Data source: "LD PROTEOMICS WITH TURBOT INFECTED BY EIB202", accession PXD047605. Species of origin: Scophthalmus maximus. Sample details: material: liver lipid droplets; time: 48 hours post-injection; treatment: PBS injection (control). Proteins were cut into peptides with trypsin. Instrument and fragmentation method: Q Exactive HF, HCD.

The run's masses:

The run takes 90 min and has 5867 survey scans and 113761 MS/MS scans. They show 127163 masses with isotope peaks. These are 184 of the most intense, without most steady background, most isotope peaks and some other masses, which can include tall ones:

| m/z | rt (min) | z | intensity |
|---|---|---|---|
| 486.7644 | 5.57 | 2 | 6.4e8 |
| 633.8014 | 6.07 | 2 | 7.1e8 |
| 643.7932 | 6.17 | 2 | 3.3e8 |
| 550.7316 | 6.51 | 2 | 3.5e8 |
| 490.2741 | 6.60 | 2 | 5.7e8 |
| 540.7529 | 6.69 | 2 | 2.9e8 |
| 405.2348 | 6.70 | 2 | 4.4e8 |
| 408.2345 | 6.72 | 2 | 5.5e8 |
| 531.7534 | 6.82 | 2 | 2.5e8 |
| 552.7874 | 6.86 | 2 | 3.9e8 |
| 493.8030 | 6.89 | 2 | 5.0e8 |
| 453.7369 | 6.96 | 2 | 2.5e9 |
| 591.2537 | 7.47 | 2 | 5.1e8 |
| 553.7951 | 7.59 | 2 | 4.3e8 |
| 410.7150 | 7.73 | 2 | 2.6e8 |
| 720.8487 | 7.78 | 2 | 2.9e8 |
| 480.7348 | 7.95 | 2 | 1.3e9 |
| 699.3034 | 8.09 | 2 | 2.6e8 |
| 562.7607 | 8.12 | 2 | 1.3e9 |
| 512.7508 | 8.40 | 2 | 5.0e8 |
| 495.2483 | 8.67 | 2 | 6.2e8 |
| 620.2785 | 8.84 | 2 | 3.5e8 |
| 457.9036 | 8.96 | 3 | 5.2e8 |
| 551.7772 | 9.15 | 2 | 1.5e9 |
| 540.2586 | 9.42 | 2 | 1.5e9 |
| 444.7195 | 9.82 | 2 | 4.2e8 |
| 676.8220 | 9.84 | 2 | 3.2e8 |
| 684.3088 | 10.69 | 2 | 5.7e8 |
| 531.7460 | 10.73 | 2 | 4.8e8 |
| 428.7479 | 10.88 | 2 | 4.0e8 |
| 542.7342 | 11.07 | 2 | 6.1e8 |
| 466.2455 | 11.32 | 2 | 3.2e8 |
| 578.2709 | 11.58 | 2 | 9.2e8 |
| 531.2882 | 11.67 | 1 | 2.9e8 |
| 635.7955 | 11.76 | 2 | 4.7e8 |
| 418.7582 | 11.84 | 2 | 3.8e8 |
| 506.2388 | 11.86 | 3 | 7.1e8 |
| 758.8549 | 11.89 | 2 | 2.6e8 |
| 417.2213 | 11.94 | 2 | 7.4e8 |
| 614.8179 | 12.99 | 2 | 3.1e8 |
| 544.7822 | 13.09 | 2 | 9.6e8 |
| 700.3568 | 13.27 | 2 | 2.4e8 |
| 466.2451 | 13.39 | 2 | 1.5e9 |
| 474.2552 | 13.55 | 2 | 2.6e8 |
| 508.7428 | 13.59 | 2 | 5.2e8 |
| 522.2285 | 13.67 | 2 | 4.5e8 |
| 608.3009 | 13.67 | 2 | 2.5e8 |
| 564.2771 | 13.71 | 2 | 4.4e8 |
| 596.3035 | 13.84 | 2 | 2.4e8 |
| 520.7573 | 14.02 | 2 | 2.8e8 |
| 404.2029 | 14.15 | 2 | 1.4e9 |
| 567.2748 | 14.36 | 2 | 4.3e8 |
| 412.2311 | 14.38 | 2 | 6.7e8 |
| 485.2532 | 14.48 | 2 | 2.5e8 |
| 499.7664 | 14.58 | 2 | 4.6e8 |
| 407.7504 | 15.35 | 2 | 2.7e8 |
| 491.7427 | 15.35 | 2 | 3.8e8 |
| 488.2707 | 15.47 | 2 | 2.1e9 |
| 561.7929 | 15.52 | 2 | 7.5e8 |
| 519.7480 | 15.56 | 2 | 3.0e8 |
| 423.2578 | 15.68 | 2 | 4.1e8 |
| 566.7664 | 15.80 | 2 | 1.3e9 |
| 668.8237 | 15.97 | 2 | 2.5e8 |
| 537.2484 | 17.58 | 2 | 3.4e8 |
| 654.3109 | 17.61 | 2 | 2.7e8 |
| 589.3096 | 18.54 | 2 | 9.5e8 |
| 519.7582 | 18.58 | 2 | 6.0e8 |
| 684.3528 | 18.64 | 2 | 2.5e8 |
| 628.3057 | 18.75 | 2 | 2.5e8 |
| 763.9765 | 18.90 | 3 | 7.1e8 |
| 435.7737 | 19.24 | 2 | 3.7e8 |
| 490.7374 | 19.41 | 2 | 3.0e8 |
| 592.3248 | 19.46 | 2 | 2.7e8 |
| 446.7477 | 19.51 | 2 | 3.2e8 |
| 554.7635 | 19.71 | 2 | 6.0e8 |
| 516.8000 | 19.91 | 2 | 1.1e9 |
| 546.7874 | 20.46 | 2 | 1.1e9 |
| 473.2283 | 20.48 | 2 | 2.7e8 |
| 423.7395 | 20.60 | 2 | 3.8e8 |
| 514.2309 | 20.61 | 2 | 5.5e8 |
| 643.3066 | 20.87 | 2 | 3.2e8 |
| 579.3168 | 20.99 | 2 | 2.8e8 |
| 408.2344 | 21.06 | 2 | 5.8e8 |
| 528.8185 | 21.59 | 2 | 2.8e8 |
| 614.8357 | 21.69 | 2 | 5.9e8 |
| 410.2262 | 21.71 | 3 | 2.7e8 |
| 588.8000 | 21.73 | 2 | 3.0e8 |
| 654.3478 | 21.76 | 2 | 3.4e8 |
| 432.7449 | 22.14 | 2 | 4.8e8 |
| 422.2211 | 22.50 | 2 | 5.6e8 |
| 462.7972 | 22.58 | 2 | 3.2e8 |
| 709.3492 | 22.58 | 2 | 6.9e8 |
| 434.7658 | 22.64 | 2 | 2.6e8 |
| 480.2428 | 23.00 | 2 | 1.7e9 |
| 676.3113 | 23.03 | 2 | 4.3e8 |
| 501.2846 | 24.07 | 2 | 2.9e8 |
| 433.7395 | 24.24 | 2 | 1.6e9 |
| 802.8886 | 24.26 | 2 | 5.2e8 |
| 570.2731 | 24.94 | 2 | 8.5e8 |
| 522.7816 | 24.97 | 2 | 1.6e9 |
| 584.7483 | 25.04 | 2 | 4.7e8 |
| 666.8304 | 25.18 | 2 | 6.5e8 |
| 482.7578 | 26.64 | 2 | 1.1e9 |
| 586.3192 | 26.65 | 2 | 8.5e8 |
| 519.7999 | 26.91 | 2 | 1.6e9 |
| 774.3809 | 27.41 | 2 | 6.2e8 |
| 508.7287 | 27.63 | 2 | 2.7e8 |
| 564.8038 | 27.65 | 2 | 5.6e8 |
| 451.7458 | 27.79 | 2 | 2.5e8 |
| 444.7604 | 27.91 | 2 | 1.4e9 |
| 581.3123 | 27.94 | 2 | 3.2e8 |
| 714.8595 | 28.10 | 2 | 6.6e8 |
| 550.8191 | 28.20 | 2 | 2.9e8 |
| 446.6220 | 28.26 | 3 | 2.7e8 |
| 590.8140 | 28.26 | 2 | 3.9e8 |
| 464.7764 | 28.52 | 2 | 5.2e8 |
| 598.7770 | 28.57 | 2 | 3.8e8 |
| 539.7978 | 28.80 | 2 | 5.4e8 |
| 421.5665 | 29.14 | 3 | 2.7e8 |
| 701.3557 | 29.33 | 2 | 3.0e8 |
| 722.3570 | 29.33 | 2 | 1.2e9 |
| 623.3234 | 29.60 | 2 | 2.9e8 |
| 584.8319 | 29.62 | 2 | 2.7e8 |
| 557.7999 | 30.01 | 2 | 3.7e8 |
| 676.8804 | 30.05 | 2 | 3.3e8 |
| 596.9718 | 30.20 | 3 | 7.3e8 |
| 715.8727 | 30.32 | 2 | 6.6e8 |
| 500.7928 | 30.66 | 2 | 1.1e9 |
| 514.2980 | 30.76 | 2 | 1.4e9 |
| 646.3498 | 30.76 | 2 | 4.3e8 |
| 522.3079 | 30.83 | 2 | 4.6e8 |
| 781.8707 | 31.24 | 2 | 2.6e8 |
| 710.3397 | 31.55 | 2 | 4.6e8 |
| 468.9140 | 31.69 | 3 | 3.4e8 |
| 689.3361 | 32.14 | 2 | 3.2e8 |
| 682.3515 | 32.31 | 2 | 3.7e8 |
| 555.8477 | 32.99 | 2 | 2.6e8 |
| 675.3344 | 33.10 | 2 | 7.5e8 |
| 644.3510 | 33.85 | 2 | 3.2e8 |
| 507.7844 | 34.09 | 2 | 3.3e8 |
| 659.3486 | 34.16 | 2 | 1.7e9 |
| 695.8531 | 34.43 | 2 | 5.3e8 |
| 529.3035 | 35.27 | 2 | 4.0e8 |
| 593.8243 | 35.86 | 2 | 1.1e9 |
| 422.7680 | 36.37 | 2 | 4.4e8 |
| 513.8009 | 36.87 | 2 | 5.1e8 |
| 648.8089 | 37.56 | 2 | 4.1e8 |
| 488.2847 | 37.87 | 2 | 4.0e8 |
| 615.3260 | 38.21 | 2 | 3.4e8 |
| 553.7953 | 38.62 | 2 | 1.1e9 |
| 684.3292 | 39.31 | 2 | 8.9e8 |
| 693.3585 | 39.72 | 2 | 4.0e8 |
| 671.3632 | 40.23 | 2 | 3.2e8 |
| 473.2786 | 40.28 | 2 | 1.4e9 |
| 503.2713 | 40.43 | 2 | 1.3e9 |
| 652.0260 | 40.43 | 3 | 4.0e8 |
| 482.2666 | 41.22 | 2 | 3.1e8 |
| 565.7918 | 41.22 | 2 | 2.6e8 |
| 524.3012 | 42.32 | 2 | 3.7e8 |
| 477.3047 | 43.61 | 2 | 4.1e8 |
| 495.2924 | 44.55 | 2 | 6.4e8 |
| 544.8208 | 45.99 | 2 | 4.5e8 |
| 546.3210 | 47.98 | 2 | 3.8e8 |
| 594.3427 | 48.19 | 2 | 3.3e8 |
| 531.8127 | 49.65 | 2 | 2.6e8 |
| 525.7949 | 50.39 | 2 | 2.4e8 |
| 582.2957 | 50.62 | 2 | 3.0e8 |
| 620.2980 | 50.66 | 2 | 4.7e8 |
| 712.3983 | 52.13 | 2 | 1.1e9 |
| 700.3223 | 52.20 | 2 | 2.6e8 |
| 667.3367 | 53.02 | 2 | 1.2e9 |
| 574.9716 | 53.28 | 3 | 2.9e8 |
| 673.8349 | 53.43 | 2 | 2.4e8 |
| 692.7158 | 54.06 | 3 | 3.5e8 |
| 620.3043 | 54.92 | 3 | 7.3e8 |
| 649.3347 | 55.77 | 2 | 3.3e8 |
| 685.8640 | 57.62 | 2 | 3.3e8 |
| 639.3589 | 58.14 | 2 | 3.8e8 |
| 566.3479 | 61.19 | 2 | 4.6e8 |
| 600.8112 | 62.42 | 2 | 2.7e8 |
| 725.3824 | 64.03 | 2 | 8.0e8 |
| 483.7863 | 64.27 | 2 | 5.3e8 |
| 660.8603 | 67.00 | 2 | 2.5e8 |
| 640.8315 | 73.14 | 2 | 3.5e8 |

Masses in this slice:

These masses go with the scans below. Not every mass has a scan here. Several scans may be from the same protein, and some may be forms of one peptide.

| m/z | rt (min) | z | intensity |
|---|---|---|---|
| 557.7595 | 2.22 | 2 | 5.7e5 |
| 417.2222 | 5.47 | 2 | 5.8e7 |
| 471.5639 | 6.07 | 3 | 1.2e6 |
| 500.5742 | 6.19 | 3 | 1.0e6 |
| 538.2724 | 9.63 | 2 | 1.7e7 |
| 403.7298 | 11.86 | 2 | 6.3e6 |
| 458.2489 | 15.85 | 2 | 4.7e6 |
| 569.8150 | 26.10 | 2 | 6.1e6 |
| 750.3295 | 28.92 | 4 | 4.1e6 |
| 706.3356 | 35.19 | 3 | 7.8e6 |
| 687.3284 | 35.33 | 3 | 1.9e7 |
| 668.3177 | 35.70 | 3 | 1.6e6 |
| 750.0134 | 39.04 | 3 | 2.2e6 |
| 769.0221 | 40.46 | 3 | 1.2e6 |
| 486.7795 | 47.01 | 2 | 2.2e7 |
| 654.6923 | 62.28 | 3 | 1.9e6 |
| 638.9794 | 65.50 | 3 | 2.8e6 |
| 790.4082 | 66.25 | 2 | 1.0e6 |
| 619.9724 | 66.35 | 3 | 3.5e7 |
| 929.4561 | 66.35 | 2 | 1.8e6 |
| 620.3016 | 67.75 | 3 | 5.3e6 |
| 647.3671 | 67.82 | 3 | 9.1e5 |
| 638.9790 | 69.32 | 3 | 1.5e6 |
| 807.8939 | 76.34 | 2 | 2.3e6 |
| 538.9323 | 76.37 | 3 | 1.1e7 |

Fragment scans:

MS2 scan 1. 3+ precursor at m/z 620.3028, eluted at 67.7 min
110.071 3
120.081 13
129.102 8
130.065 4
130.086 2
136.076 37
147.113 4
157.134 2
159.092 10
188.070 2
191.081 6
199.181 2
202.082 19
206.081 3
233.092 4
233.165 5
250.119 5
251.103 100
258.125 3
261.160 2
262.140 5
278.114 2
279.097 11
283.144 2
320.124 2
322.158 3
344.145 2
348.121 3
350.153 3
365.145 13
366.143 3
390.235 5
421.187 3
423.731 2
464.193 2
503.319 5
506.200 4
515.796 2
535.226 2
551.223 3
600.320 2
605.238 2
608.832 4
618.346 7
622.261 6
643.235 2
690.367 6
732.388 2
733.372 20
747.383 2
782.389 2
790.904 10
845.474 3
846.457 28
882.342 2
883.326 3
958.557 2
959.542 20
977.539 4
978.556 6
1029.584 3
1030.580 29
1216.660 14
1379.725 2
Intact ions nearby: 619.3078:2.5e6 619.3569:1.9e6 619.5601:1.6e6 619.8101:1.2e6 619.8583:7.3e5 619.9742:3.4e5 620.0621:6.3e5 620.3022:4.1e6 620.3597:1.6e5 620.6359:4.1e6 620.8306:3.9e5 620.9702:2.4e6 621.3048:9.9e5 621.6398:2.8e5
Ions assigned: y1-H2O (129.102), y1-NH3 (130.086), Imm-Y (136.076), y1 (147.113), Imm-W (159.092), SN internal (202.082), NY-CO internal (250.119), a2 (251.103), WA internal (258.125), y2 (262.140), NY internal (278.114), b2 (279.097), YW-CO internal (322.158), IN(deam)D internal (344.145), b3-H2O (348.121), YW internal (350.153), YSN internal (365.145), y3 (390.235), YWA internal (421.187), y7²⁺ (423.731), NYW internal (464.193), y4 (503.319), y9²⁺ (515.796), NYWA internal (535.226), SNYW internal (551.223), y10-NH3²⁺ (600.320), y10²⁺ (608.832), y5 (618.346), b5 (643.235), y11²⁺ (690.367), y6 (733.372), y12²⁺ (747.383), y13-NH3²⁺ (782.389), y13²⁺ (790.904), y7 (846.457), b7-H2O (882.342), b7-NH3 (883.326), y8 (959.542), y9 (1030.580), y10 (1216.660), y11 (1379.725)
Leading candidate: DYSNYWAIIN(deam)DLKDK
Probability: 99%

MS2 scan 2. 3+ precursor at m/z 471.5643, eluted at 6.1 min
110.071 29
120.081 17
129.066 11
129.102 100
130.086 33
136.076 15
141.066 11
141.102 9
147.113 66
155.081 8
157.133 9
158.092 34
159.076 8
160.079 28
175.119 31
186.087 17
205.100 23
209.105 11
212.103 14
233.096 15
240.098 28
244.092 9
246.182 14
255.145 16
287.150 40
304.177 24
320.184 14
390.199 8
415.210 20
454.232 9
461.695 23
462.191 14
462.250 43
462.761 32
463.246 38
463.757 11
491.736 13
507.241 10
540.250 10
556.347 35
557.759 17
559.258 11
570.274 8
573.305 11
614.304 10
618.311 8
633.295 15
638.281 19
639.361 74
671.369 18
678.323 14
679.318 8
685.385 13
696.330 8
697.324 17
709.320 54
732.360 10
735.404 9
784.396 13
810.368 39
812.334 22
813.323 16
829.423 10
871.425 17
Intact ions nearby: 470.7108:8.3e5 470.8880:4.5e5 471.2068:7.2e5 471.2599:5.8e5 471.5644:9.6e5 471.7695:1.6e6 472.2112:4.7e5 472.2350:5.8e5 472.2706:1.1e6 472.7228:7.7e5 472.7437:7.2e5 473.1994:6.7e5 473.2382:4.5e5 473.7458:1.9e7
Ions assigned: Imm-H (110.071), y1-H2O (129.102), y1-NH3 (130.086), y1 (147.113), a2 (158.092), b2 (186.087), y3 (390.199), y9-NH3²⁺ (491.736), y10²⁺ (557.759), y11²⁺ (614.304), y7 (784.396), y8 (871.425)
Leading candidate: NALDQSSGHLNEK
Probability: 99%

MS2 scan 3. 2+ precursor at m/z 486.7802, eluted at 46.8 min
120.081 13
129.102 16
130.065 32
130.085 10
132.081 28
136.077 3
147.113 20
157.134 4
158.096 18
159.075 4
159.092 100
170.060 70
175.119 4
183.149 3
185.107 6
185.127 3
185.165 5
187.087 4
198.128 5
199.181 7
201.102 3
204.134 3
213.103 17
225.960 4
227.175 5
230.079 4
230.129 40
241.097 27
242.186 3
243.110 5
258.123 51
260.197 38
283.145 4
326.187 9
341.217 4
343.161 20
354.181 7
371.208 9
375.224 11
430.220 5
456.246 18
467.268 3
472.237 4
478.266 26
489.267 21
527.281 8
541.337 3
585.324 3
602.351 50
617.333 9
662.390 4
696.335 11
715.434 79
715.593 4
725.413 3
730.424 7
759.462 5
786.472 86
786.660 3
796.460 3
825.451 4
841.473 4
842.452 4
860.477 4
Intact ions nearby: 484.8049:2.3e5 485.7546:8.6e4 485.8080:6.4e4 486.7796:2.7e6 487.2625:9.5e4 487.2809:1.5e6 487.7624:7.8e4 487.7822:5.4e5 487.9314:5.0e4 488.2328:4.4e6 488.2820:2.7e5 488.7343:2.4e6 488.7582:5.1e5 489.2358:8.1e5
Ions assigned: y1-H2O (129.102), y1-NH3 (130.085), y1 (147.113), AI-CO internal (157.134), Imm-W (159.092), AI internal (185.127), II-CO internal (199.181), II internal (227.175), ND internal (230.079), a2 (230.129), y2-H2O (242.186), b2 (258.123), y2 (260.197), IIN internal (341.217), IND internal (343.161), b3 (371.208), y3 (375.224), IIND internal (456.246), y4-NH3 (472.237), precursor-NH3²⁺ (478.266), y4 (489.267), y5-NH3 (585.324), y5 (602.351), b6-NH3 (696.335), y6 (715.434), y7 (786.472)
Leading candidate: WAIINDLK
Probability: 99%

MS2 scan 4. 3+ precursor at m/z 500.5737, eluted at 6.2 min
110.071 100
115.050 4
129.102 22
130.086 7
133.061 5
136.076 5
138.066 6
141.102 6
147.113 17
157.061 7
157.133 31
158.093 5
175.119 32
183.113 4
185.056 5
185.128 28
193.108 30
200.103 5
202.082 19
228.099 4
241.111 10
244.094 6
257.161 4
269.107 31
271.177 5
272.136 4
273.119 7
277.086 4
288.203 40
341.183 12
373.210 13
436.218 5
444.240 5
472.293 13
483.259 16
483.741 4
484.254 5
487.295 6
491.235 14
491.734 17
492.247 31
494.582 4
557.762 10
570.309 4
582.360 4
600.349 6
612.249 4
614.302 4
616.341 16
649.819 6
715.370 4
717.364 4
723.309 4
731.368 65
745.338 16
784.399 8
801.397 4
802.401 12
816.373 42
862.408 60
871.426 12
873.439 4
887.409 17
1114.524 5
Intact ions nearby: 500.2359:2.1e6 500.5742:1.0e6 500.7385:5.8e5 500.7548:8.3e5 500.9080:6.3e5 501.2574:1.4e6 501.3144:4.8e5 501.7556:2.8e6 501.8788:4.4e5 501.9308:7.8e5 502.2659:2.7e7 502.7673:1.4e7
Against scan 2, the neutral mass is about 87.03 Da heavier. The peaks in common include that scan's y1, y7, y8, y10²⁺ and y11²⁺. Moved by the same mass: that scan's b2 to 273.119 (b3 here).
Ions assigned: Imm-H (110.071), y1-H2O (129.102), y1-NH3 (130.086), y1 (147.113), b2-NH3 (185.056), b2 (202.082), b3 (273.119), y8²⁺ (436.218), y9-H2O²⁺ (491.235), y9-NH3²⁺ (491.734), y10²⁺ (557.762), y11²⁺ (614.302), y12²⁺ (649.819), y7 (784.399), y8 (871.426), y10 (1114.524)
Leading candidate: SNALDQSSGHLNEK
Probability: 90%

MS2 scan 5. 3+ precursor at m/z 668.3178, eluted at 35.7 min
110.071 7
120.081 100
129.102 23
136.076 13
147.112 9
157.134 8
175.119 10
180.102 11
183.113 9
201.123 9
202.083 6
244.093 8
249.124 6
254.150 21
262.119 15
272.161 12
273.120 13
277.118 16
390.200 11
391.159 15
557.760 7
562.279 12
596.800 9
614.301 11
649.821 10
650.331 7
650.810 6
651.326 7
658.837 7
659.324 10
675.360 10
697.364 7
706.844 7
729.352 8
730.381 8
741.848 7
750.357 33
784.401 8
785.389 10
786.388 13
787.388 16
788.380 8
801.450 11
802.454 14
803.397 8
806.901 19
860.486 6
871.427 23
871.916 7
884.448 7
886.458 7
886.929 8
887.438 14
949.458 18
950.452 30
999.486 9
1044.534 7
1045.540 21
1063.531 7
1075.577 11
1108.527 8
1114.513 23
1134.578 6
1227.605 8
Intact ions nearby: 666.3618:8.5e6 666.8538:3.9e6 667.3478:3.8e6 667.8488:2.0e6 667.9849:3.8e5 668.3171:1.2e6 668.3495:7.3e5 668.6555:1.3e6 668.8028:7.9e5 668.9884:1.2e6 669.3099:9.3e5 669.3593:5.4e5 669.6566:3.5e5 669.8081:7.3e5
Compared with scan 4, this peptide measures about 503.23 Da heavier. The peaks in common include scan 4's y1, y7, y8, y10, y10²⁺, y11²⁺ and y12²⁺.
Ions assigned: Imm-H (110.071), Imm-F (120.081), y1-H2O (129.102), y1 (147.112), LS-H2O internal (183.113), LS internal (201.123), SN internal (202.083), DQ internal (244.093), FE-CO internal (249.124), b3 (262.119), SNA internal (273.120), FE internal (277.118), y3 (390.200), b4 (391.159), y10²⁺ (557.760), y11²⁺ (614.301), y12²⁺ (649.821), y6 (697.364), y13²⁺ (706.844), y14²⁺ (750.357), y7 (784.401), y15²⁺ (806.901), y8 (871.427), y9 (999.486), y10 (1114.513), y11 (1227.605)
Leading candidate: GGFELSNALDQSSGHLNEK
Probability: 99%

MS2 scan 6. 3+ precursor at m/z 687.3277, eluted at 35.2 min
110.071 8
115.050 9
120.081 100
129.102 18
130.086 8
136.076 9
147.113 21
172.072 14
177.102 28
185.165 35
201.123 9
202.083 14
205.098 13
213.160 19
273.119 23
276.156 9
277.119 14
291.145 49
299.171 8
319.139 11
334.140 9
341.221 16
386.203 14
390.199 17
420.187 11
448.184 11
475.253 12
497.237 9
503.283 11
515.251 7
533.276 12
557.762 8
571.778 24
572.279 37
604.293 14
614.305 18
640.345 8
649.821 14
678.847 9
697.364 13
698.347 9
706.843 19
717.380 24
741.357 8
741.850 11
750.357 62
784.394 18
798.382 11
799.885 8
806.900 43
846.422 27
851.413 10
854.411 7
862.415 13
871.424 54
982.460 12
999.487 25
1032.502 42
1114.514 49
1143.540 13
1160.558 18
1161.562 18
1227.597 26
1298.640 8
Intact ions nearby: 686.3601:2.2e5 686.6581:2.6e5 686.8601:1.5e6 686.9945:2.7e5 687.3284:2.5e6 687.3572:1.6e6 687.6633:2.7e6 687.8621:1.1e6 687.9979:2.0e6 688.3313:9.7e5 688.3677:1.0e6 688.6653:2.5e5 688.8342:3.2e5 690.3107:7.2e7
Relative to scan 5, the neutral mass is about 57.03 Da heavier. The peaks in common include that scan's y10, y10²⁺, y11, y11²⁺, y12²⁺, y13²⁺, y14²⁺ and y15²⁺. Shifted by that mass: that scan's b4 to 448.184 (b5 here).
Ions assigned: Imm-H (110.071), b2 (115.050), Imm-F (120.081), y1-H2O (129.102), y1-NH3 (130.086), y1 (147.113), b3 (172.072), GF-CO internal (177.102), LS internal (201.123), SN internal (202.083), GF internal (205.098), SNA internal (273.119), y2 (276.156), FE internal (277.119), a4 (291.145), NAL internal (299.171), b4 (319.139), GFE internal (334.140), LSNA internal (386.203), y3 (390.199), a5 (420.187), b5 (448.184), y4 (503.283), y10²⁺ (557.762), y11²⁺ (614.305), y5 (640.345), y12²⁺ (649.821), y6 (697.364), y13²⁺ (706.843), y14-H2O²⁺ (741.357), y14-NH3²⁺ (741.850), y14²⁺ (750.357), y7 (784.394), y15-NH3²⁺ (798.382), y15²⁺ (806.900), y16-H2O²⁺ (862.415), y8 (871.424), y9-NH3 (982.460), y9 (999.487), y10 (1114.514), y11 (1227.597), y12 (1298.640)
Leading candidate: GGGFELSNALDQSSGHLNEK
Probability: 99%

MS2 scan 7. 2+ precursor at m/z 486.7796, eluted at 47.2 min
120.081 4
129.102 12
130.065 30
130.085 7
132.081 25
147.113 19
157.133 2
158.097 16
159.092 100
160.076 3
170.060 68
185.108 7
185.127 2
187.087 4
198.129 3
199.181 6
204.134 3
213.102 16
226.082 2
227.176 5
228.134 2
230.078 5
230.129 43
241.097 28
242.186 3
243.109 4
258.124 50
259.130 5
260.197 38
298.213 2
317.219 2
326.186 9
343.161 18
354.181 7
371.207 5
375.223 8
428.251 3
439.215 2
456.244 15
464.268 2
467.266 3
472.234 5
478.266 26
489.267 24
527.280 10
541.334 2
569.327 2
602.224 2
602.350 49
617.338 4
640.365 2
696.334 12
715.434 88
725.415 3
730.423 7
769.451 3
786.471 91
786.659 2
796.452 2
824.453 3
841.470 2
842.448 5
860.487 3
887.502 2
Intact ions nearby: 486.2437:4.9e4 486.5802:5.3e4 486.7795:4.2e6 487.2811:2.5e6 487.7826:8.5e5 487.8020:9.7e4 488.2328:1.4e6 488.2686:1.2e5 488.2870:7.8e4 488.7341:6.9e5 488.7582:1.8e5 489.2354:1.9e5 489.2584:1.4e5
The same precursor as scan 3 and at about the same time. Shared peaks include that scan's b3, y1, y2, y3, y4, y5, y6 and y7.
Ions assigned: y1-H2O (129.102), y1-NH3 (130.085), y1 (147.113), AI-CO internal (157.133), Imm-W (159.092), AI internal (185.127), II-CO internal (199.181), II internal (227.176), IN internal (228.134), ND internal (230.078), a2 (230.129), y2-H2O (242.186), b2 (258.124), y2 (260.197), AII internal (298.213), IND internal (343.161), b3 (371.207), y3 (375.223), IIND internal (456.244), precursor-NH3²⁺ (478.266), y4 (489.267), y5 (602.350), b6-NH3 (696.334), y6 (715.434), y7-NH3 (769.451), y7 (786.471)
Leading candidate: WAIINDLK
Probability: 99%

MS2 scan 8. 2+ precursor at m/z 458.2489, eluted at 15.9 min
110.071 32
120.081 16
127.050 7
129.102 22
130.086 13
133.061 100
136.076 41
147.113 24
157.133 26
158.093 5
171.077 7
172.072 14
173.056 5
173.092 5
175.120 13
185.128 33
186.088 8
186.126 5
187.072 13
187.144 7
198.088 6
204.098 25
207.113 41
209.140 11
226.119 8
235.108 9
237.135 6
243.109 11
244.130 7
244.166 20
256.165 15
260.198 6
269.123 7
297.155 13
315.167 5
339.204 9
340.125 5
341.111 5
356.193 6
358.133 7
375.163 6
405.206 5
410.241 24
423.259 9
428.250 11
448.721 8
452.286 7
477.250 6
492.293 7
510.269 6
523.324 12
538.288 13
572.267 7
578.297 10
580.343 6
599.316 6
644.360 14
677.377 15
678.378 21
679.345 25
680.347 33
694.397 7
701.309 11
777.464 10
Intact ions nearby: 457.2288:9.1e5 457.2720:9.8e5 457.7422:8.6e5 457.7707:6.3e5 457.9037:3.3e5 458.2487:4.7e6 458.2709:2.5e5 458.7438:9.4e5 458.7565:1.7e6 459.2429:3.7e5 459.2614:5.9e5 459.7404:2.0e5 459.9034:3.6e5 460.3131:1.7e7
Ions assigned: y1 (133.061), a2 (157.133), b2 (185.128), y2-H2O (186.088), y2-NH3 (187.072), y2 (204.098), AAT-H2O internal (226.119), GNA internal (243.109), AAT internal (244.130), b3 (256.165), AAAT internal (315.167), IGNA internal (356.193), y4-NH3 (358.133), y4 (375.163), b5-H2O (410.241), b5 (428.250), b6-H2O (523.324), y6-NH3 (572.267), b7-H2O (580.343)
Leading candidate: IAAATIGNAN
Probability: 99%

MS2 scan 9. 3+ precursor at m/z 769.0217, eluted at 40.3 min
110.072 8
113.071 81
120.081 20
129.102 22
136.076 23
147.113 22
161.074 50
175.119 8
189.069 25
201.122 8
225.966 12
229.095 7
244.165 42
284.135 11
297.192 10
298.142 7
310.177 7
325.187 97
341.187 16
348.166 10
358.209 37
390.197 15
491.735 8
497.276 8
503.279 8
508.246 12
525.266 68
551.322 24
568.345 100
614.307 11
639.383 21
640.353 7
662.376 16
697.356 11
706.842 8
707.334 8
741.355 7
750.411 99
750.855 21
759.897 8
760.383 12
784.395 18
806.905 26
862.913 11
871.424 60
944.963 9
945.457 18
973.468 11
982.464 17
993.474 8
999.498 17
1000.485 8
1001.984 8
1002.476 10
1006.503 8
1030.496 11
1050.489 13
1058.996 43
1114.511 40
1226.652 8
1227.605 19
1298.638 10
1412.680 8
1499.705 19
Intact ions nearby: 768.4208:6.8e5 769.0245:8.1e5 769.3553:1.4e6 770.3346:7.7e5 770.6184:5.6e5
Relative to scan 6, this peptide measures about 245.08 Da heavier. The peaks in common include scan 6's y8, y9, y10, y11, y11²⁺, y12, y13²⁺ and y15²⁺.
Ions assigned: Imm-H (110.072), Imm-F (120.081), y1-H2O (129.102), y1 (147.113), a2 (161.074), b2 (189.069), GGGG internal (229.095), y3 (390.197), y9-NH3²⁺ (491.735), y4 (503.279), y11²⁺ (614.307), y5 (640.353), y6 (697.356), y13²⁺ (706.842), y14-H2O²⁺ (741.355), y7 (784.395), y15²⁺ (806.905), y16-NH3²⁺ (862.913), y8 (871.424), y17²⁺ (944.963), y17²⁺ iso1 (945.457), y18²⁺ (973.468), y9-NH3 (982.464), y19-NH3²⁺ (993.474), y9 (999.498), y19²⁺ (1001.984), y20²⁺ (1030.496), y21-NH3²⁺ (1050.489), y21²⁺ (1058.996), y10 (1114.511), y11 (1227.605), y12 (1298.638), y13 (1412.680), y14 (1499.705)
Leading candidate: GMGGGGFELSNALDQSSGHLNEK
Probability: 99%

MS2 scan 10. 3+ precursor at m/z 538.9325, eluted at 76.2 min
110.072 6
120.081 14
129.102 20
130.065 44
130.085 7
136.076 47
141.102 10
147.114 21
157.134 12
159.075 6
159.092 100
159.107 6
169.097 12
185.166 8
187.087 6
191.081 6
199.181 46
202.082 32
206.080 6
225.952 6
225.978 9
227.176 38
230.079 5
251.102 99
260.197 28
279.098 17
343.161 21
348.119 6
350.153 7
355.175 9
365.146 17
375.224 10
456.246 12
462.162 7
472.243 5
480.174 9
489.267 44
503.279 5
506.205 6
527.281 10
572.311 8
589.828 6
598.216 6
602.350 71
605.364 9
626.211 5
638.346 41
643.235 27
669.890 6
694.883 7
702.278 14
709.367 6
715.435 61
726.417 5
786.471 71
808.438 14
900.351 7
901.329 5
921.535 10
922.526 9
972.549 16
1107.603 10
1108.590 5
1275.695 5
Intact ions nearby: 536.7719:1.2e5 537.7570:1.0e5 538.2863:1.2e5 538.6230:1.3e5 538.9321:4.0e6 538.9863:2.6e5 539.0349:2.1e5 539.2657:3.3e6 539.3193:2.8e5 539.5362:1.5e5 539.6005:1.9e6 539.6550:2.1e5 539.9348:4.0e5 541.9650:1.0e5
Against scan 3, the neutral mass is about 642.23 Da heavier. Shared peaks include scan 3's y1, y2, y3, y4, y5, y6 and y7. Shifted by that mass: scan 3's b2 to 900.351 (b7 here).
Ions assigned: y1-H2O (129.102), y1-NH3 (130.085), Imm-Y (136.076), y1 (147.114), Imm-W (159.092), SN internal (202.082), ND internal (230.079), a2 (251.102), y2 (260.197), b2 (279.098), IND internal (343.161), b3-H2O (348.119), YSN internal (365.146), y3 (375.224), IIND internal (456.246), b4-H2O (462.162), y4-NH3 (472.243), b4 (480.174), y4 (489.267), y5 (602.350), b5-NH3 (626.211), b5 (643.235), y6 (715.435), y7 (786.471), b7 (900.351), y8 (972.549)
Leading candidate: DYSNYWAIINDLK
Probability: 99%
Looks chimeric with: LLIPAWIVHYYVK (3+, m/z 538.99): b2 (227.176), y4 (572.311), y5 (709.367), y6 (808.438), y8 (1107.603), y10 (1275.695)

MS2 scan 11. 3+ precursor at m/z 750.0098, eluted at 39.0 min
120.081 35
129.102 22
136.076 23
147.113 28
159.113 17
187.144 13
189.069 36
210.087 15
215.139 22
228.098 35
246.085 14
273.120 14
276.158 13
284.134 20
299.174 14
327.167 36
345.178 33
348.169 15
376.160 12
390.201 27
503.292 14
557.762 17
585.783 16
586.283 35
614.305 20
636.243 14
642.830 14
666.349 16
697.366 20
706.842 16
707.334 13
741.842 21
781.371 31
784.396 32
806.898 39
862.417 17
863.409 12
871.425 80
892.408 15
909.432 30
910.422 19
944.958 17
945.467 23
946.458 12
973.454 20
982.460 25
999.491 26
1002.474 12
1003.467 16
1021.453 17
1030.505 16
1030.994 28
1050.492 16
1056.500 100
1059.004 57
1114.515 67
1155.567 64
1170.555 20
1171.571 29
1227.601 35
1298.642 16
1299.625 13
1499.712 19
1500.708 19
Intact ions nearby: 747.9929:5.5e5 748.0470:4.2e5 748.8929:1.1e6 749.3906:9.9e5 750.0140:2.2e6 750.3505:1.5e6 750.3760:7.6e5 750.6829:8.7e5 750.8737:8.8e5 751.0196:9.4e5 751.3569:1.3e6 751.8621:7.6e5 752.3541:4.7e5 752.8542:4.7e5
Relative to scan 9, the neutral mass is about 57.04 Da lighter. Shared peaks include scan 9's y12, y13²⁺, y14, y15²⁺, y17²⁺, y18²⁺, y20²⁺ and y21²⁺.
Ions assigned: Imm-F (120.081), y1-H2O (129.102), y1 (147.113), b2 (189.069), SNA internal (273.120), y2 (276.158), NAL internal (299.174), y3 (390.201), y4 (503.292), y10²⁺ (557.762), y11²⁺ (614.305), b7 (636.243), y6 (697.366), y13²⁺ (706.842), y14-NH3²⁺ (741.842), y7 (784.396), y15²⁺ (806.898), y16-H2O²⁺ (862.417), y8 (871.425), y17²⁺ (944.958), y17²⁺ iso1 (945.467), y18²⁺ (973.454), y9-NH3 (982.460), y9 (999.491), b11 (1021.453), y20²⁺ (1030.505), y21-NH3²⁺ (1050.492), y21²⁺ (1059.004), y10 (1114.515), y11 (1227.601), y12 (1298.642), y14 (1499.712), y14 iso1 (1500.708)
Leading candidate: MGGGGFELSNALDQSSGHLNEK
Probability: 90%

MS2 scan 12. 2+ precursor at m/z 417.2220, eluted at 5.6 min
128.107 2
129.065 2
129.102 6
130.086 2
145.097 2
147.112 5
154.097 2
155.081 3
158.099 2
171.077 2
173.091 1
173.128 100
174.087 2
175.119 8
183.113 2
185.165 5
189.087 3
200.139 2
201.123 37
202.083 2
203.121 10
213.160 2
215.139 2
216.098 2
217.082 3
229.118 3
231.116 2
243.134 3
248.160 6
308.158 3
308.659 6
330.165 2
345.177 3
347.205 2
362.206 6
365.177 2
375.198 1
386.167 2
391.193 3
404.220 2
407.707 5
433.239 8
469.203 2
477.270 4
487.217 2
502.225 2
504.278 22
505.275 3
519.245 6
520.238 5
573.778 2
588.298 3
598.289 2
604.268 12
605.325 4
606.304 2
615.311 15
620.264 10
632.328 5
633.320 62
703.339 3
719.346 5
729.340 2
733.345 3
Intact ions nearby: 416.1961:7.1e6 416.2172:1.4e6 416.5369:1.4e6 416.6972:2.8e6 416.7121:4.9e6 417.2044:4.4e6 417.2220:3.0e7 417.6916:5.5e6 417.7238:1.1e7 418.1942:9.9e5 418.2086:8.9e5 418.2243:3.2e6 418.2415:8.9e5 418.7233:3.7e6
Ions assigned: y1-H2O (129.102), y1-NH3 (130.086), y1 (147.112), a2 (173.128), b2-H2O (183.113), b2 (201.123), LE-CO internal (215.139), NT internal (216.098), LE internal (243.134), y2 (248.160), y6-H2O²⁺ (308.158), b3 (330.165), y3-NH3 (345.177), y3 (362.206), EAAN internal (386.167), y4 (433.239), y5 (504.278), y6-H2O (615.311), y6 (633.320)
Leading candidate: SLEAANTK
Probability: 95%

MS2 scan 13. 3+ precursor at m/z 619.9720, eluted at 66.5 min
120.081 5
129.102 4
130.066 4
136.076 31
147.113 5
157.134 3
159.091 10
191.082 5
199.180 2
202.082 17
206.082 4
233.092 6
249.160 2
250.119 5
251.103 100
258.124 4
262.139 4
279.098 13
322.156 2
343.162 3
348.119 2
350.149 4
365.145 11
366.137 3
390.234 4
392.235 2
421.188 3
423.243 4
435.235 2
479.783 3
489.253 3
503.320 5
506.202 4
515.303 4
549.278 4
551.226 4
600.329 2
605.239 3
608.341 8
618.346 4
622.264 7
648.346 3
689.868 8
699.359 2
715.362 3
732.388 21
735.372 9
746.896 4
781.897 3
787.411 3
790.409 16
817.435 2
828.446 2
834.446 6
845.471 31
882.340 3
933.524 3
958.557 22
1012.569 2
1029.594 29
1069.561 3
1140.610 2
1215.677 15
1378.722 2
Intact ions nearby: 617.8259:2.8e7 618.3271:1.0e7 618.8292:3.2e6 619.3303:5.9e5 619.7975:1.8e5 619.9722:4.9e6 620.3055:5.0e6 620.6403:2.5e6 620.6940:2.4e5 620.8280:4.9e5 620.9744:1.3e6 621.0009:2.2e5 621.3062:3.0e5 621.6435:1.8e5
Compared with scan 1, this peptide measures about 0.99 Da lighter. Recurring here: that scan's b2, y1, y2, y3, y4 and y5. Shifted by that mass, divided by the ion's charge: scan 1's y6 to 732.388, y7 to 845.471, y7²⁺ to 423.243, y8 to 958.557, y9 to 1029.594.
Ions assigned: y1-H2O (129.102), Imm-Y (136.076), y1 (147.113), Imm-W (159.091), SN internal (202.082), a2 (251.103), WA internal (258.124), y2 (262.139), b2 (279.098), YW-CO internal (322.156), IND internal (343.162), b3-H2O (348.119), YW internal (350.149), YSN internal (365.145), y3 (390.234), YWA internal (421.188), y7²⁺ (423.243), y8²⁺ (479.783), y4 (503.320), y9²⁺ (515.303), SNYW internal (551.226), y5-H2O (600.329), y10²⁺ (608.341), y5 (618.346), y11²⁺ (689.868), y6-NH3 (715.362), y6 (732.388), y12²⁺ (746.896), y13-NH3²⁺ (781.897), y13²⁺ (790.409), y7-NH3 (828.446), y7 (845.471), b7-H2O (882.340), y8 (958.557), y9-NH3 (1012.569), y9 (1029.594), y10 (1215.677), y11 (1378.722)
Leading candidate: DYSNYWAIINDLKDK
Probability: 99%
Looks chimeric with: IYSYIGEVVVSVNPYR (3+, m/z 620.00): y3 (435.235), y4 (549.278), y5 (648.346), y7 (834.446)

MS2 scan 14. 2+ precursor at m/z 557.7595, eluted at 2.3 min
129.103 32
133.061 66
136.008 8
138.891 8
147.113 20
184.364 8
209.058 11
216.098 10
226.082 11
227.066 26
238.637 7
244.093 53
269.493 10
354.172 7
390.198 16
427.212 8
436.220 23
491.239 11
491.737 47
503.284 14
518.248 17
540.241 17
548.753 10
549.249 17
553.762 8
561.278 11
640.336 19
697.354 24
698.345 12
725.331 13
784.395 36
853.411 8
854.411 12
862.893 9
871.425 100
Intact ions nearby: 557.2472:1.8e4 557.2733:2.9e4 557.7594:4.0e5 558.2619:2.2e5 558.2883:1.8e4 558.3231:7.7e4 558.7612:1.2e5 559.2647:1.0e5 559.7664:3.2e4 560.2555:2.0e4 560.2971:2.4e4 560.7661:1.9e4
Compared with scan 2, the neutral mass is about 298.17 Da lighter. Recurring here: scan 2's y1, y3, y7 and y8.
Ions assigned: y1-H2O (129.103), y1 (147.113), a2 (216.098), b2-H2O (226.082), b2-NH3 (227.066), b2 (244.093), y3 (390.198), y8-H2O²⁺ (427.212), y8²⁺ (436.220), y9-H2O²⁺ (491.239), y9-NH3²⁺ (491.737), y4 (503.284), precursor-H2O²⁺ (548.753), precursor-NH3²⁺ (549.249), y5 (640.336), y6 (697.354), b7 (725.331), y7 (784.395), y8-H2O (853.411), y8-NH3 (854.411), y8 (871.425)
Leading candidate: DQSSGHLNEK
Probability: 99%

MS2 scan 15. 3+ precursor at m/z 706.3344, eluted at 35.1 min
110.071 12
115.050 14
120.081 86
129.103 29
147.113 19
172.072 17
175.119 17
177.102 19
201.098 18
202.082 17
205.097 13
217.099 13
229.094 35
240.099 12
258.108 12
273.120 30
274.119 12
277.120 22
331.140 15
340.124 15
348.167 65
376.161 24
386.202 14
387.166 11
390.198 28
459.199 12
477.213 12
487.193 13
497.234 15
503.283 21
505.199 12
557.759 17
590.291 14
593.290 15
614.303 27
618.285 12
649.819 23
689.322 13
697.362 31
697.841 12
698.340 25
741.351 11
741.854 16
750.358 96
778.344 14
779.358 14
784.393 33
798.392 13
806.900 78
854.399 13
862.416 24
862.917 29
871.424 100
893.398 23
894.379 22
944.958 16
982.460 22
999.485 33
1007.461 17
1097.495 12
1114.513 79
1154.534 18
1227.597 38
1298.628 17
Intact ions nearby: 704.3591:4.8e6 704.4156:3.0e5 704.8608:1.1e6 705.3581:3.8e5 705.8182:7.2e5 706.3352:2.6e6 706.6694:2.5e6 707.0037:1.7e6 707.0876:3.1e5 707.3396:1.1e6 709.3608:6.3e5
Compared with scan 6, the neutral mass is about 57.02 Da heavier. Recurring here: that scan's y10, y10²⁺, y11, y11²⁺, y12, y12²⁺, y14²⁺ and y15²⁺. Moved by the same mass: scan 6's b4 to 376.161 (b5 here), b5 to 505.199 (b6 here).
Ions assigned: Imm-H (110.071), b2 (115.050), Imm-F (120.081), y1-H2O (129.103), y1 (147.113), b3 (172.072), GF-CO internal (177.102), a4 (201.098), SN internal (202.082), GF internal (205.097), b4 (229.094), SNA internal (273.120), FE internal (277.120), a5 (348.167), b5 (376.161), LSNA internal (386.202), y3 (390.198), b6-H2O (487.193), y4 (503.283), b6 (505.199), y10²⁺ (557.759), a7 (590.291), y11²⁺ (614.303), b7 (618.285), y12²⁺ (649.819), y6 (697.362), y13-H2O²⁺ (697.841), y14-H2O²⁺ (741.351), y14-H2O²⁺ iso1 (741.854), y14²⁺ (750.358), y7 (784.393), y15-NH3²⁺ (798.392), y15²⁺ (806.900), y8-NH3 (854.399), y16-H2O²⁺ (862.416), y16-H2O²⁺ iso1 (862.917), y8 (871.424), y17²⁺ (944.958), y9-NH3 (982.460), y9 (999.485), y10-NH3 (1097.495), y10 (1114.513), y11 (1227.597), y12 (1298.628)
Leading candidate: GGGGFELSNALDQSSGHLNEK
Probability: 99%

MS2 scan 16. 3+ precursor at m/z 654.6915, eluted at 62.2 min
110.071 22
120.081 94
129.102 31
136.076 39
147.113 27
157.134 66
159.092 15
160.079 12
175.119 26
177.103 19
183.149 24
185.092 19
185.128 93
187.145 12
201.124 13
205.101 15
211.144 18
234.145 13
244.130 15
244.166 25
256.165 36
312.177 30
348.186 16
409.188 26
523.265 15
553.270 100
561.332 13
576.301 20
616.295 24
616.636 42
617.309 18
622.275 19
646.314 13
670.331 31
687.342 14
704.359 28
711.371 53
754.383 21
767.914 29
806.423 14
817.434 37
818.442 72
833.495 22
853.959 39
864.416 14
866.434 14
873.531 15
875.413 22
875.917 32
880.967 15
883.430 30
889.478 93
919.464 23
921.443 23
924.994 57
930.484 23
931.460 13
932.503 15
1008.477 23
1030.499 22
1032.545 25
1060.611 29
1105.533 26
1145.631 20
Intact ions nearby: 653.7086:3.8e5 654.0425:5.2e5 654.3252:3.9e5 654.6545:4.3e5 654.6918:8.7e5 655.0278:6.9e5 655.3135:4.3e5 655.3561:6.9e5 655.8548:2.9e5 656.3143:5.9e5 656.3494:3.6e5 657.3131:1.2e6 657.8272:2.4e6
Ions assigned: -
Leading candidate: no reliable match

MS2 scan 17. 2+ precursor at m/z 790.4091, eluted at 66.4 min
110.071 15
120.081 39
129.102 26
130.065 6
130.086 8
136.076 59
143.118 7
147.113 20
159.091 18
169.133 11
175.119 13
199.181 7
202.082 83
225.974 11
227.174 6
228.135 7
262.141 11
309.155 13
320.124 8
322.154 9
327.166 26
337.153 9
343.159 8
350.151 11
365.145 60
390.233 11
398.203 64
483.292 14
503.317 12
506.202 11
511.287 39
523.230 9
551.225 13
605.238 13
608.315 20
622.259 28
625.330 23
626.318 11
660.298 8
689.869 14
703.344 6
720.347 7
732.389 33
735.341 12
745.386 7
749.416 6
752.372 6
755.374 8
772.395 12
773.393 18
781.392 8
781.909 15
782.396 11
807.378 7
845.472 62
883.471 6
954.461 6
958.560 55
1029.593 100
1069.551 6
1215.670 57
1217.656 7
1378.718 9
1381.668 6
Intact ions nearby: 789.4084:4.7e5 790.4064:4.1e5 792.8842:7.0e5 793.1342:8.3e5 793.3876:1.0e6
Relative to scan 13, this peptide measures about 278.09 Da lighter. Shared peaks include that scan's y4, y6, y7, y8, y9, y10, y11 and y11²⁺.
Ions assigned: y1-H2O (129.102), y1-NH3 (130.086), Imm-Y (136.076), y1 (147.113), Imm-W (159.091), II-CO internal (199.181), b2 (202.082), II internal (227.174), IN internal (228.135), y2 (262.141), YW-CO internal (322.154), a3 (337.153), IND internal (343.159), YW internal (350.151), b3 (365.145), y3 (390.233), y4 (503.317), a4 (523.230), b4 (551.225), b5-NH3 (605.238), b5 (622.259), y11²⁺ (689.869), y6 (732.389), b6 (735.341), precursor-H2O²⁺ (781.392), y7 (845.472), y8 (958.560), y9 (1029.593), y10 (1215.670), y11 (1378.718)
Leading candidate: SNYWAIINDLKDK
Probability: 99%

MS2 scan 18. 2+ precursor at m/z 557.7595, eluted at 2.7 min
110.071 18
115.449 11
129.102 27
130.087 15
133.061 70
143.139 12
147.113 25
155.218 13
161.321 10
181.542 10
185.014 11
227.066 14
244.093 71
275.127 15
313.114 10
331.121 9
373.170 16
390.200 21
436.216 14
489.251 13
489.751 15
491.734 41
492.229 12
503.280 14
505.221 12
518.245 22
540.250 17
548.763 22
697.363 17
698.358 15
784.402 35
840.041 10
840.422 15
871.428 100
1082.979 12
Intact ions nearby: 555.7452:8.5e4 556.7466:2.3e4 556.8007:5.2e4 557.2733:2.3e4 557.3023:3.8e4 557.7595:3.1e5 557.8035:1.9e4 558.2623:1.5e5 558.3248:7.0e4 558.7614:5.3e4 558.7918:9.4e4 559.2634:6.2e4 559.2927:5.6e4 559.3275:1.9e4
Same precursor as scan 14 and at about the same time. Shared peaks include scan 14's b2, y1, y3, y4, y6, y7, y8 and y8²⁺.
Ions assigned: Imm-H (110.071), y1-H2O (129.102), y1-NH3 (130.087), y1 (147.113), b2-NH3 (227.066), b2 (244.093), b3-H2O (313.114), b3 (331.121), y3-NH3 (373.170), y3 (390.200), y8²⁺ (436.216), y9-NH3²⁺ (491.734), y4 (503.280), precursor-H2O²⁺ (548.763), y6 (697.363), y7 (784.402), y8 (871.428)
Leading candidate: DQSSGHLNEK
Probability: 99%

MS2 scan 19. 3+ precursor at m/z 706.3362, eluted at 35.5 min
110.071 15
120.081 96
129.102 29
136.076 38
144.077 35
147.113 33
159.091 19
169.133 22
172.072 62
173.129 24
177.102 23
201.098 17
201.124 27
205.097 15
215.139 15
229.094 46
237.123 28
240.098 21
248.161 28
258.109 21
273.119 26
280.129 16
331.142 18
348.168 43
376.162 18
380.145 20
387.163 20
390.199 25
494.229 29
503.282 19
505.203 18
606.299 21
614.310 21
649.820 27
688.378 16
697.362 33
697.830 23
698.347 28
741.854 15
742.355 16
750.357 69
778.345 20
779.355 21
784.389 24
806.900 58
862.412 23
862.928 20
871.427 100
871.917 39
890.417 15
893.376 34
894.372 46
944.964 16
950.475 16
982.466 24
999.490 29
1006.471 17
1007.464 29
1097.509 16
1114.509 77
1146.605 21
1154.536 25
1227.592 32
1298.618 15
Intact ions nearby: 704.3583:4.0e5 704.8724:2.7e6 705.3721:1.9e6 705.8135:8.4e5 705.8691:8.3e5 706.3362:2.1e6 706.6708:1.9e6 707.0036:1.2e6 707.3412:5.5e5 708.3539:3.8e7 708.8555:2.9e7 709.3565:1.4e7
The same precursor as scan 15 and at about the same time. Recurring here: that scan's y10, y11, y11²⁺, y12, y12²⁺, y14²⁺, y15²⁺ and y17²⁺.
Ions assigned: Imm-H (110.071), Imm-F (120.081), y1-H2O (129.102), a3 (144.077), y1 (147.113), b3 (172.072), LS-CO internal (173.129), GF-CO internal (177.102), a4 (201.098), LS internal (201.124), GF internal (205.097), b4 (229.094), SNA internal (273.119), a5 (348.168), b5 (376.162), y3 (390.199), y4 (503.282), b6 (505.203), y11²⁺ (614.310), y12²⁺ (649.820), y6 (697.362), y13-H2O²⁺ (697.830), y14-NH3²⁺ (741.854), y14-NH3²⁺ iso1 (742.355), y14²⁺ (750.357), y7 (784.389), y15²⁺ (806.900), y16-H2O²⁺ (862.412), y8 (871.427), y17²⁺ (944.964), y9-NH3 (982.466), y9 (999.490), y10 (1114.509), y11 (1227.592), y12 (1298.618)
Leading candidate: GGGGFELSNALDQSSGHLNEK
Probability: 99%

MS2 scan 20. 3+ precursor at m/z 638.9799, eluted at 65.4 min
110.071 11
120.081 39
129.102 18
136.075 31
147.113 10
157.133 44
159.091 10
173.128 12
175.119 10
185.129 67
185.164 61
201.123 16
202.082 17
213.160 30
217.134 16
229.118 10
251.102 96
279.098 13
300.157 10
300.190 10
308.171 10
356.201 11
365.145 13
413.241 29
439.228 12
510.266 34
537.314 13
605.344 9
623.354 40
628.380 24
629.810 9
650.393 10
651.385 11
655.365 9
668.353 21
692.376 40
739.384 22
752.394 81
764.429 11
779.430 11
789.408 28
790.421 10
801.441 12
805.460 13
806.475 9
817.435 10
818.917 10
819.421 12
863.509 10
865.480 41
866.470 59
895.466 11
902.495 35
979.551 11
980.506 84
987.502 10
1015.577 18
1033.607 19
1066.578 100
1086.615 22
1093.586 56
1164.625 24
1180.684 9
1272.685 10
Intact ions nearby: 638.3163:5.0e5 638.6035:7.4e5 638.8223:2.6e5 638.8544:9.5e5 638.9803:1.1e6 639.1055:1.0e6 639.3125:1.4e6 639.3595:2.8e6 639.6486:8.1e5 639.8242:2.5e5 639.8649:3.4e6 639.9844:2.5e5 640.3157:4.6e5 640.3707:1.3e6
Ions assigned: y1-H2O (129.102), Imm-Y (136.075), y1 (147.113), Imm-W (159.091), a2 (251.102), b2 (279.098), y6 (789.408), y13²⁺ (818.917), y13²⁺ iso1 (819.421), y7 (902.495), y8 (1015.577), y9 (1086.615), y10 (1272.685)
Leading candidate: DYSNYWAIINDLK(cam)DK
Probability: 35%
Could also be: DYSNYWAIINDLKD(cam)K (confidence 20%); DYSNYWAIIND(cam)LKDK (confidence 20%)
The site of the modification is ambiguous.

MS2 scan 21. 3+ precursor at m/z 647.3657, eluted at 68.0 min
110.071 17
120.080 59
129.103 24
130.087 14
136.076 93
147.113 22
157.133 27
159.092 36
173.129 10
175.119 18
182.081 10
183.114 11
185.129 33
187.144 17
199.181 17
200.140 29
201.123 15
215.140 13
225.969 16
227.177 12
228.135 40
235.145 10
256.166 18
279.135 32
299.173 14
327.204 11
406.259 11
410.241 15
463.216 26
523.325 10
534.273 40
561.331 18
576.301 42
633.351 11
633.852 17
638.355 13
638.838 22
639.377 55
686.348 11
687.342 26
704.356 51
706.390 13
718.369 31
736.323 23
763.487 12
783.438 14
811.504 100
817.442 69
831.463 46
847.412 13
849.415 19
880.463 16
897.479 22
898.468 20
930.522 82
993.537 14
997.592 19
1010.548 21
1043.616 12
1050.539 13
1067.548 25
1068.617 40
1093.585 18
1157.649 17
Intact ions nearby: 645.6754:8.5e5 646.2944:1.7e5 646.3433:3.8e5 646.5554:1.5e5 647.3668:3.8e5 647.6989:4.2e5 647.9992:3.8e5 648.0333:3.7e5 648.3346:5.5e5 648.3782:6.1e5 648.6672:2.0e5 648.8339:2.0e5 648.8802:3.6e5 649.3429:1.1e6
Against scan 8, this peptide measures about 1024.59 Da heavier. Shared peaks include that scan's b2 and b3. Shifted by that mass: that scan's y1 to 1157.649 (y10 here).
Ions assigned: y1-H2O (129.103), y1-NH3 (130.087), y1 (147.113), a2 (157.133), b2 (185.129), b3 (256.166), ANI internal (299.173), b4 (327.204), b5-H2O (410.241), y4 (463.216), b6-H2O (523.325), y5 (576.301), y6-H2O (686.348), y6-NH3 (687.342), y6 (704.356), b9 (783.438), y7 (817.442), b10-NH3 (880.463), b10 (897.479), y8 (930.522), b11-NH3 (993.537), b11 (1010.548), y9 (1043.616), y10 (1157.649)
Leading candidate: IAAATIGNANILLQIDNSK
Probability: 99%

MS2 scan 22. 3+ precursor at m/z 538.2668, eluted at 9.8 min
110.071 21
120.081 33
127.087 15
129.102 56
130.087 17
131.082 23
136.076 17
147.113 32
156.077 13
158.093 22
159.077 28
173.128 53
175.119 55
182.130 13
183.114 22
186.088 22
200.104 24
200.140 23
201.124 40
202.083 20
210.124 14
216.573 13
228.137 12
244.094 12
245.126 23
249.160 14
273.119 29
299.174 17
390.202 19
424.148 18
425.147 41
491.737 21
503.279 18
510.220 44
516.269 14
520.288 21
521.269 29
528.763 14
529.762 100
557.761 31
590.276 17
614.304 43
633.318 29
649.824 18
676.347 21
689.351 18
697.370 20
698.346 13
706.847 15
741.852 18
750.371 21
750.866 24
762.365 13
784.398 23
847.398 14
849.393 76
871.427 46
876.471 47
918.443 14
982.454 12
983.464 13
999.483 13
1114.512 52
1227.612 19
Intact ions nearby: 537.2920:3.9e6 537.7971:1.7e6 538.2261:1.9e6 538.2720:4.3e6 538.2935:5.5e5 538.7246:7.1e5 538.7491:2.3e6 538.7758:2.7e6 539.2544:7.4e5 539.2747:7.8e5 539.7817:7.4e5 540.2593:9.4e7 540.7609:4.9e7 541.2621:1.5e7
Compared with scan 4, this peptide measures about 113.08 Da heavier. Recurring here: scan 4's y1, y7, y8, y10, y10²⁺ and y12²⁺.
Ions assigned: Imm-H (110.071), y1-H2O (129.102), y1-NH3 (130.087), y1 (147.113), a2 (173.128), b2-H2O (183.114), b2 (201.124), SNA internal (273.119), NAL internal (299.174), y3 (390.202), y9-NH3²⁺ (491.737), y4 (503.279), y10²⁺ (557.761), b6 (614.304), y12²⁺ (649.824), y6 (697.370), y13²⁺ (706.847), y14-NH3²⁺ (741.852), y14²⁺ (750.371), y14²⁺ iso1 (750.866), y7 (784.398), y8 (871.427), y9-NH3 (982.454), y9-NH3 iso1 (983.464), y9 (999.483), y10 (1114.512), y11 (1227.612)
Leading candidate: LSNALDQSSGHLNEK
Probability: 99%

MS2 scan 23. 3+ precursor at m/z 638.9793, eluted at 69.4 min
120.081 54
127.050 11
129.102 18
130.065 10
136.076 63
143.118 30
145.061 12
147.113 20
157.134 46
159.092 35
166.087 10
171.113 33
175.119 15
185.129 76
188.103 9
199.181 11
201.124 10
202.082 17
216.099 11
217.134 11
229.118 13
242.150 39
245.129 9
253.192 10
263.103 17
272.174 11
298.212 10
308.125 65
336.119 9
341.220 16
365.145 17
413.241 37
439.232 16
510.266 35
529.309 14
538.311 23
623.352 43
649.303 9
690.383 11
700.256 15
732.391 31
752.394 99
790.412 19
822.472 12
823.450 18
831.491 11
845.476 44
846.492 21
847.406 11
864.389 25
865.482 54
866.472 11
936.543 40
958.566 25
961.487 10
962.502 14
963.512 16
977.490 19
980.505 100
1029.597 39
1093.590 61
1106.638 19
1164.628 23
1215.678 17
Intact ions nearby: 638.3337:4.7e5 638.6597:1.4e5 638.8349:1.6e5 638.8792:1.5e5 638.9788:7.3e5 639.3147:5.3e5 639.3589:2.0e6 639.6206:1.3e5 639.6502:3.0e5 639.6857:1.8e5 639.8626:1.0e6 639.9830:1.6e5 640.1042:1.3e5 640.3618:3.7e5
Against scan 13, the neutral mass is about 57.02 Da heavier. Recurring here: scan 13's y1, y6, y7, y8, y9, y10 and y13²⁺. Shifted by that mass: that scan's b2 to 336.119.
Ions assigned: y1-H2O (129.102), Imm-Y (136.076), a1 (145.061), y1 (147.113), Imm-W (159.092), AII internal (298.212), a2 (308.125), b2 (336.119), IIN internal (341.220), YSN internal (365.145), b5 (700.256), y6 (732.391), y13²⁺ (790.412), y7 (845.476), y8 (958.566), y9 (1029.597), y10 (1215.678)
Leading candidate: (cam)-DYSNYWAIINDLKDK
Probability: 60%
Could also be: D(cam)YSNYWAIINDLKDK (confidence 10%)
The site of the modification is ambiguous.

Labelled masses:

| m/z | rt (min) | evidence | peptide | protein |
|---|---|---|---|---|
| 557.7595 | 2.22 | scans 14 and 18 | DQSSGHLNEK | krt94 (or a close relative) |
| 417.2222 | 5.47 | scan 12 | SLEAANTK | krt94 (or a close relative) |
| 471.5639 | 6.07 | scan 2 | NALDQSSGHLNEK | krt94 (or a close relative) |
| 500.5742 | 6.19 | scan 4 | SNALDQSSGHLNEK | krt94 (or a close relative) |
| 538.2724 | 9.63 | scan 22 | LSNALDQSSGHLNEK | krt94 (or a close relative) |
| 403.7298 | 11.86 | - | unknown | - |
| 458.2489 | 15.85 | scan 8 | IAAATIGNAN | krt94 (or a close relative) |
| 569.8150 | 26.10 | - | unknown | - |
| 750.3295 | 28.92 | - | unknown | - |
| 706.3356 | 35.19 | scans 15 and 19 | GGGGFELSNALDQSSGHLNEK | krt94 (or a close relative) |
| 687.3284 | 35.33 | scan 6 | GGGFELSNALDQSSGHLNEK | krt94 (or a close relative) |
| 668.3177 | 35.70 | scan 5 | GGFELSNALDQSSGHLNEK | krt94 (or a close relative) |
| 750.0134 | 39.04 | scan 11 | MGGGGFELSNALDQSSGHLNEK | krt94 (or a close relative) |
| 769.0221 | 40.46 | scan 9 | GMGGGGFELSNALDQSSGHLNEK | krt94 (or a close relative) |
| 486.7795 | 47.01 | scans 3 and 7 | WAIINDLK | krt94 (or a close relative) |
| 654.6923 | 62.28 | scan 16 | unknown | - |
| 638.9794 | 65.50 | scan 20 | DYSNYWAIINDLK(cam)DK (only a guess) | krt94 (or a close relative), if the peptide is right |
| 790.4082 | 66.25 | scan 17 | SNYWAIINDLKDK | krt94 (or a close relative) |
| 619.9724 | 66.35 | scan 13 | DYSNYWAIINDLKDK | krt94 (or a close relative) |
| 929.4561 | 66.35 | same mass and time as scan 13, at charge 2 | DYSNYWAIINDLKDK | krt94 (or a close relative) |
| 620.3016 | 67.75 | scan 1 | DYSNYWAIIN(deam)DLKDK | krt94 (or a close relative) |
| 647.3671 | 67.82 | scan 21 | IAAATIGNANILLQIDNSK | krt94 (or a close relative) |
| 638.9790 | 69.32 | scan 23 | (cam)-DYSNYWAIINDLKDK (uncertain) | krt94 (or a close relative), if the peptide is right |
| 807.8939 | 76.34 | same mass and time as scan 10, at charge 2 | DYSNYWAIINDLK | krt94 (or a close relative) |
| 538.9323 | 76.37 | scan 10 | DYSNYWAIINDLK | krt94 (or a close relative) |

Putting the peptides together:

- Scans 1, 2, 3, 4, 5, 6, 7, 8, 9, 10, 11, 12, 13, 14, 15, 17, 18, 19, 21 and 22: 16 peptides of Keratin 93 (krt94, A0A6A4SY98). These scans cover residues 59-81, 100-107 and 126-159 of its 410 residues. Scans 20 and 23 may belong here too.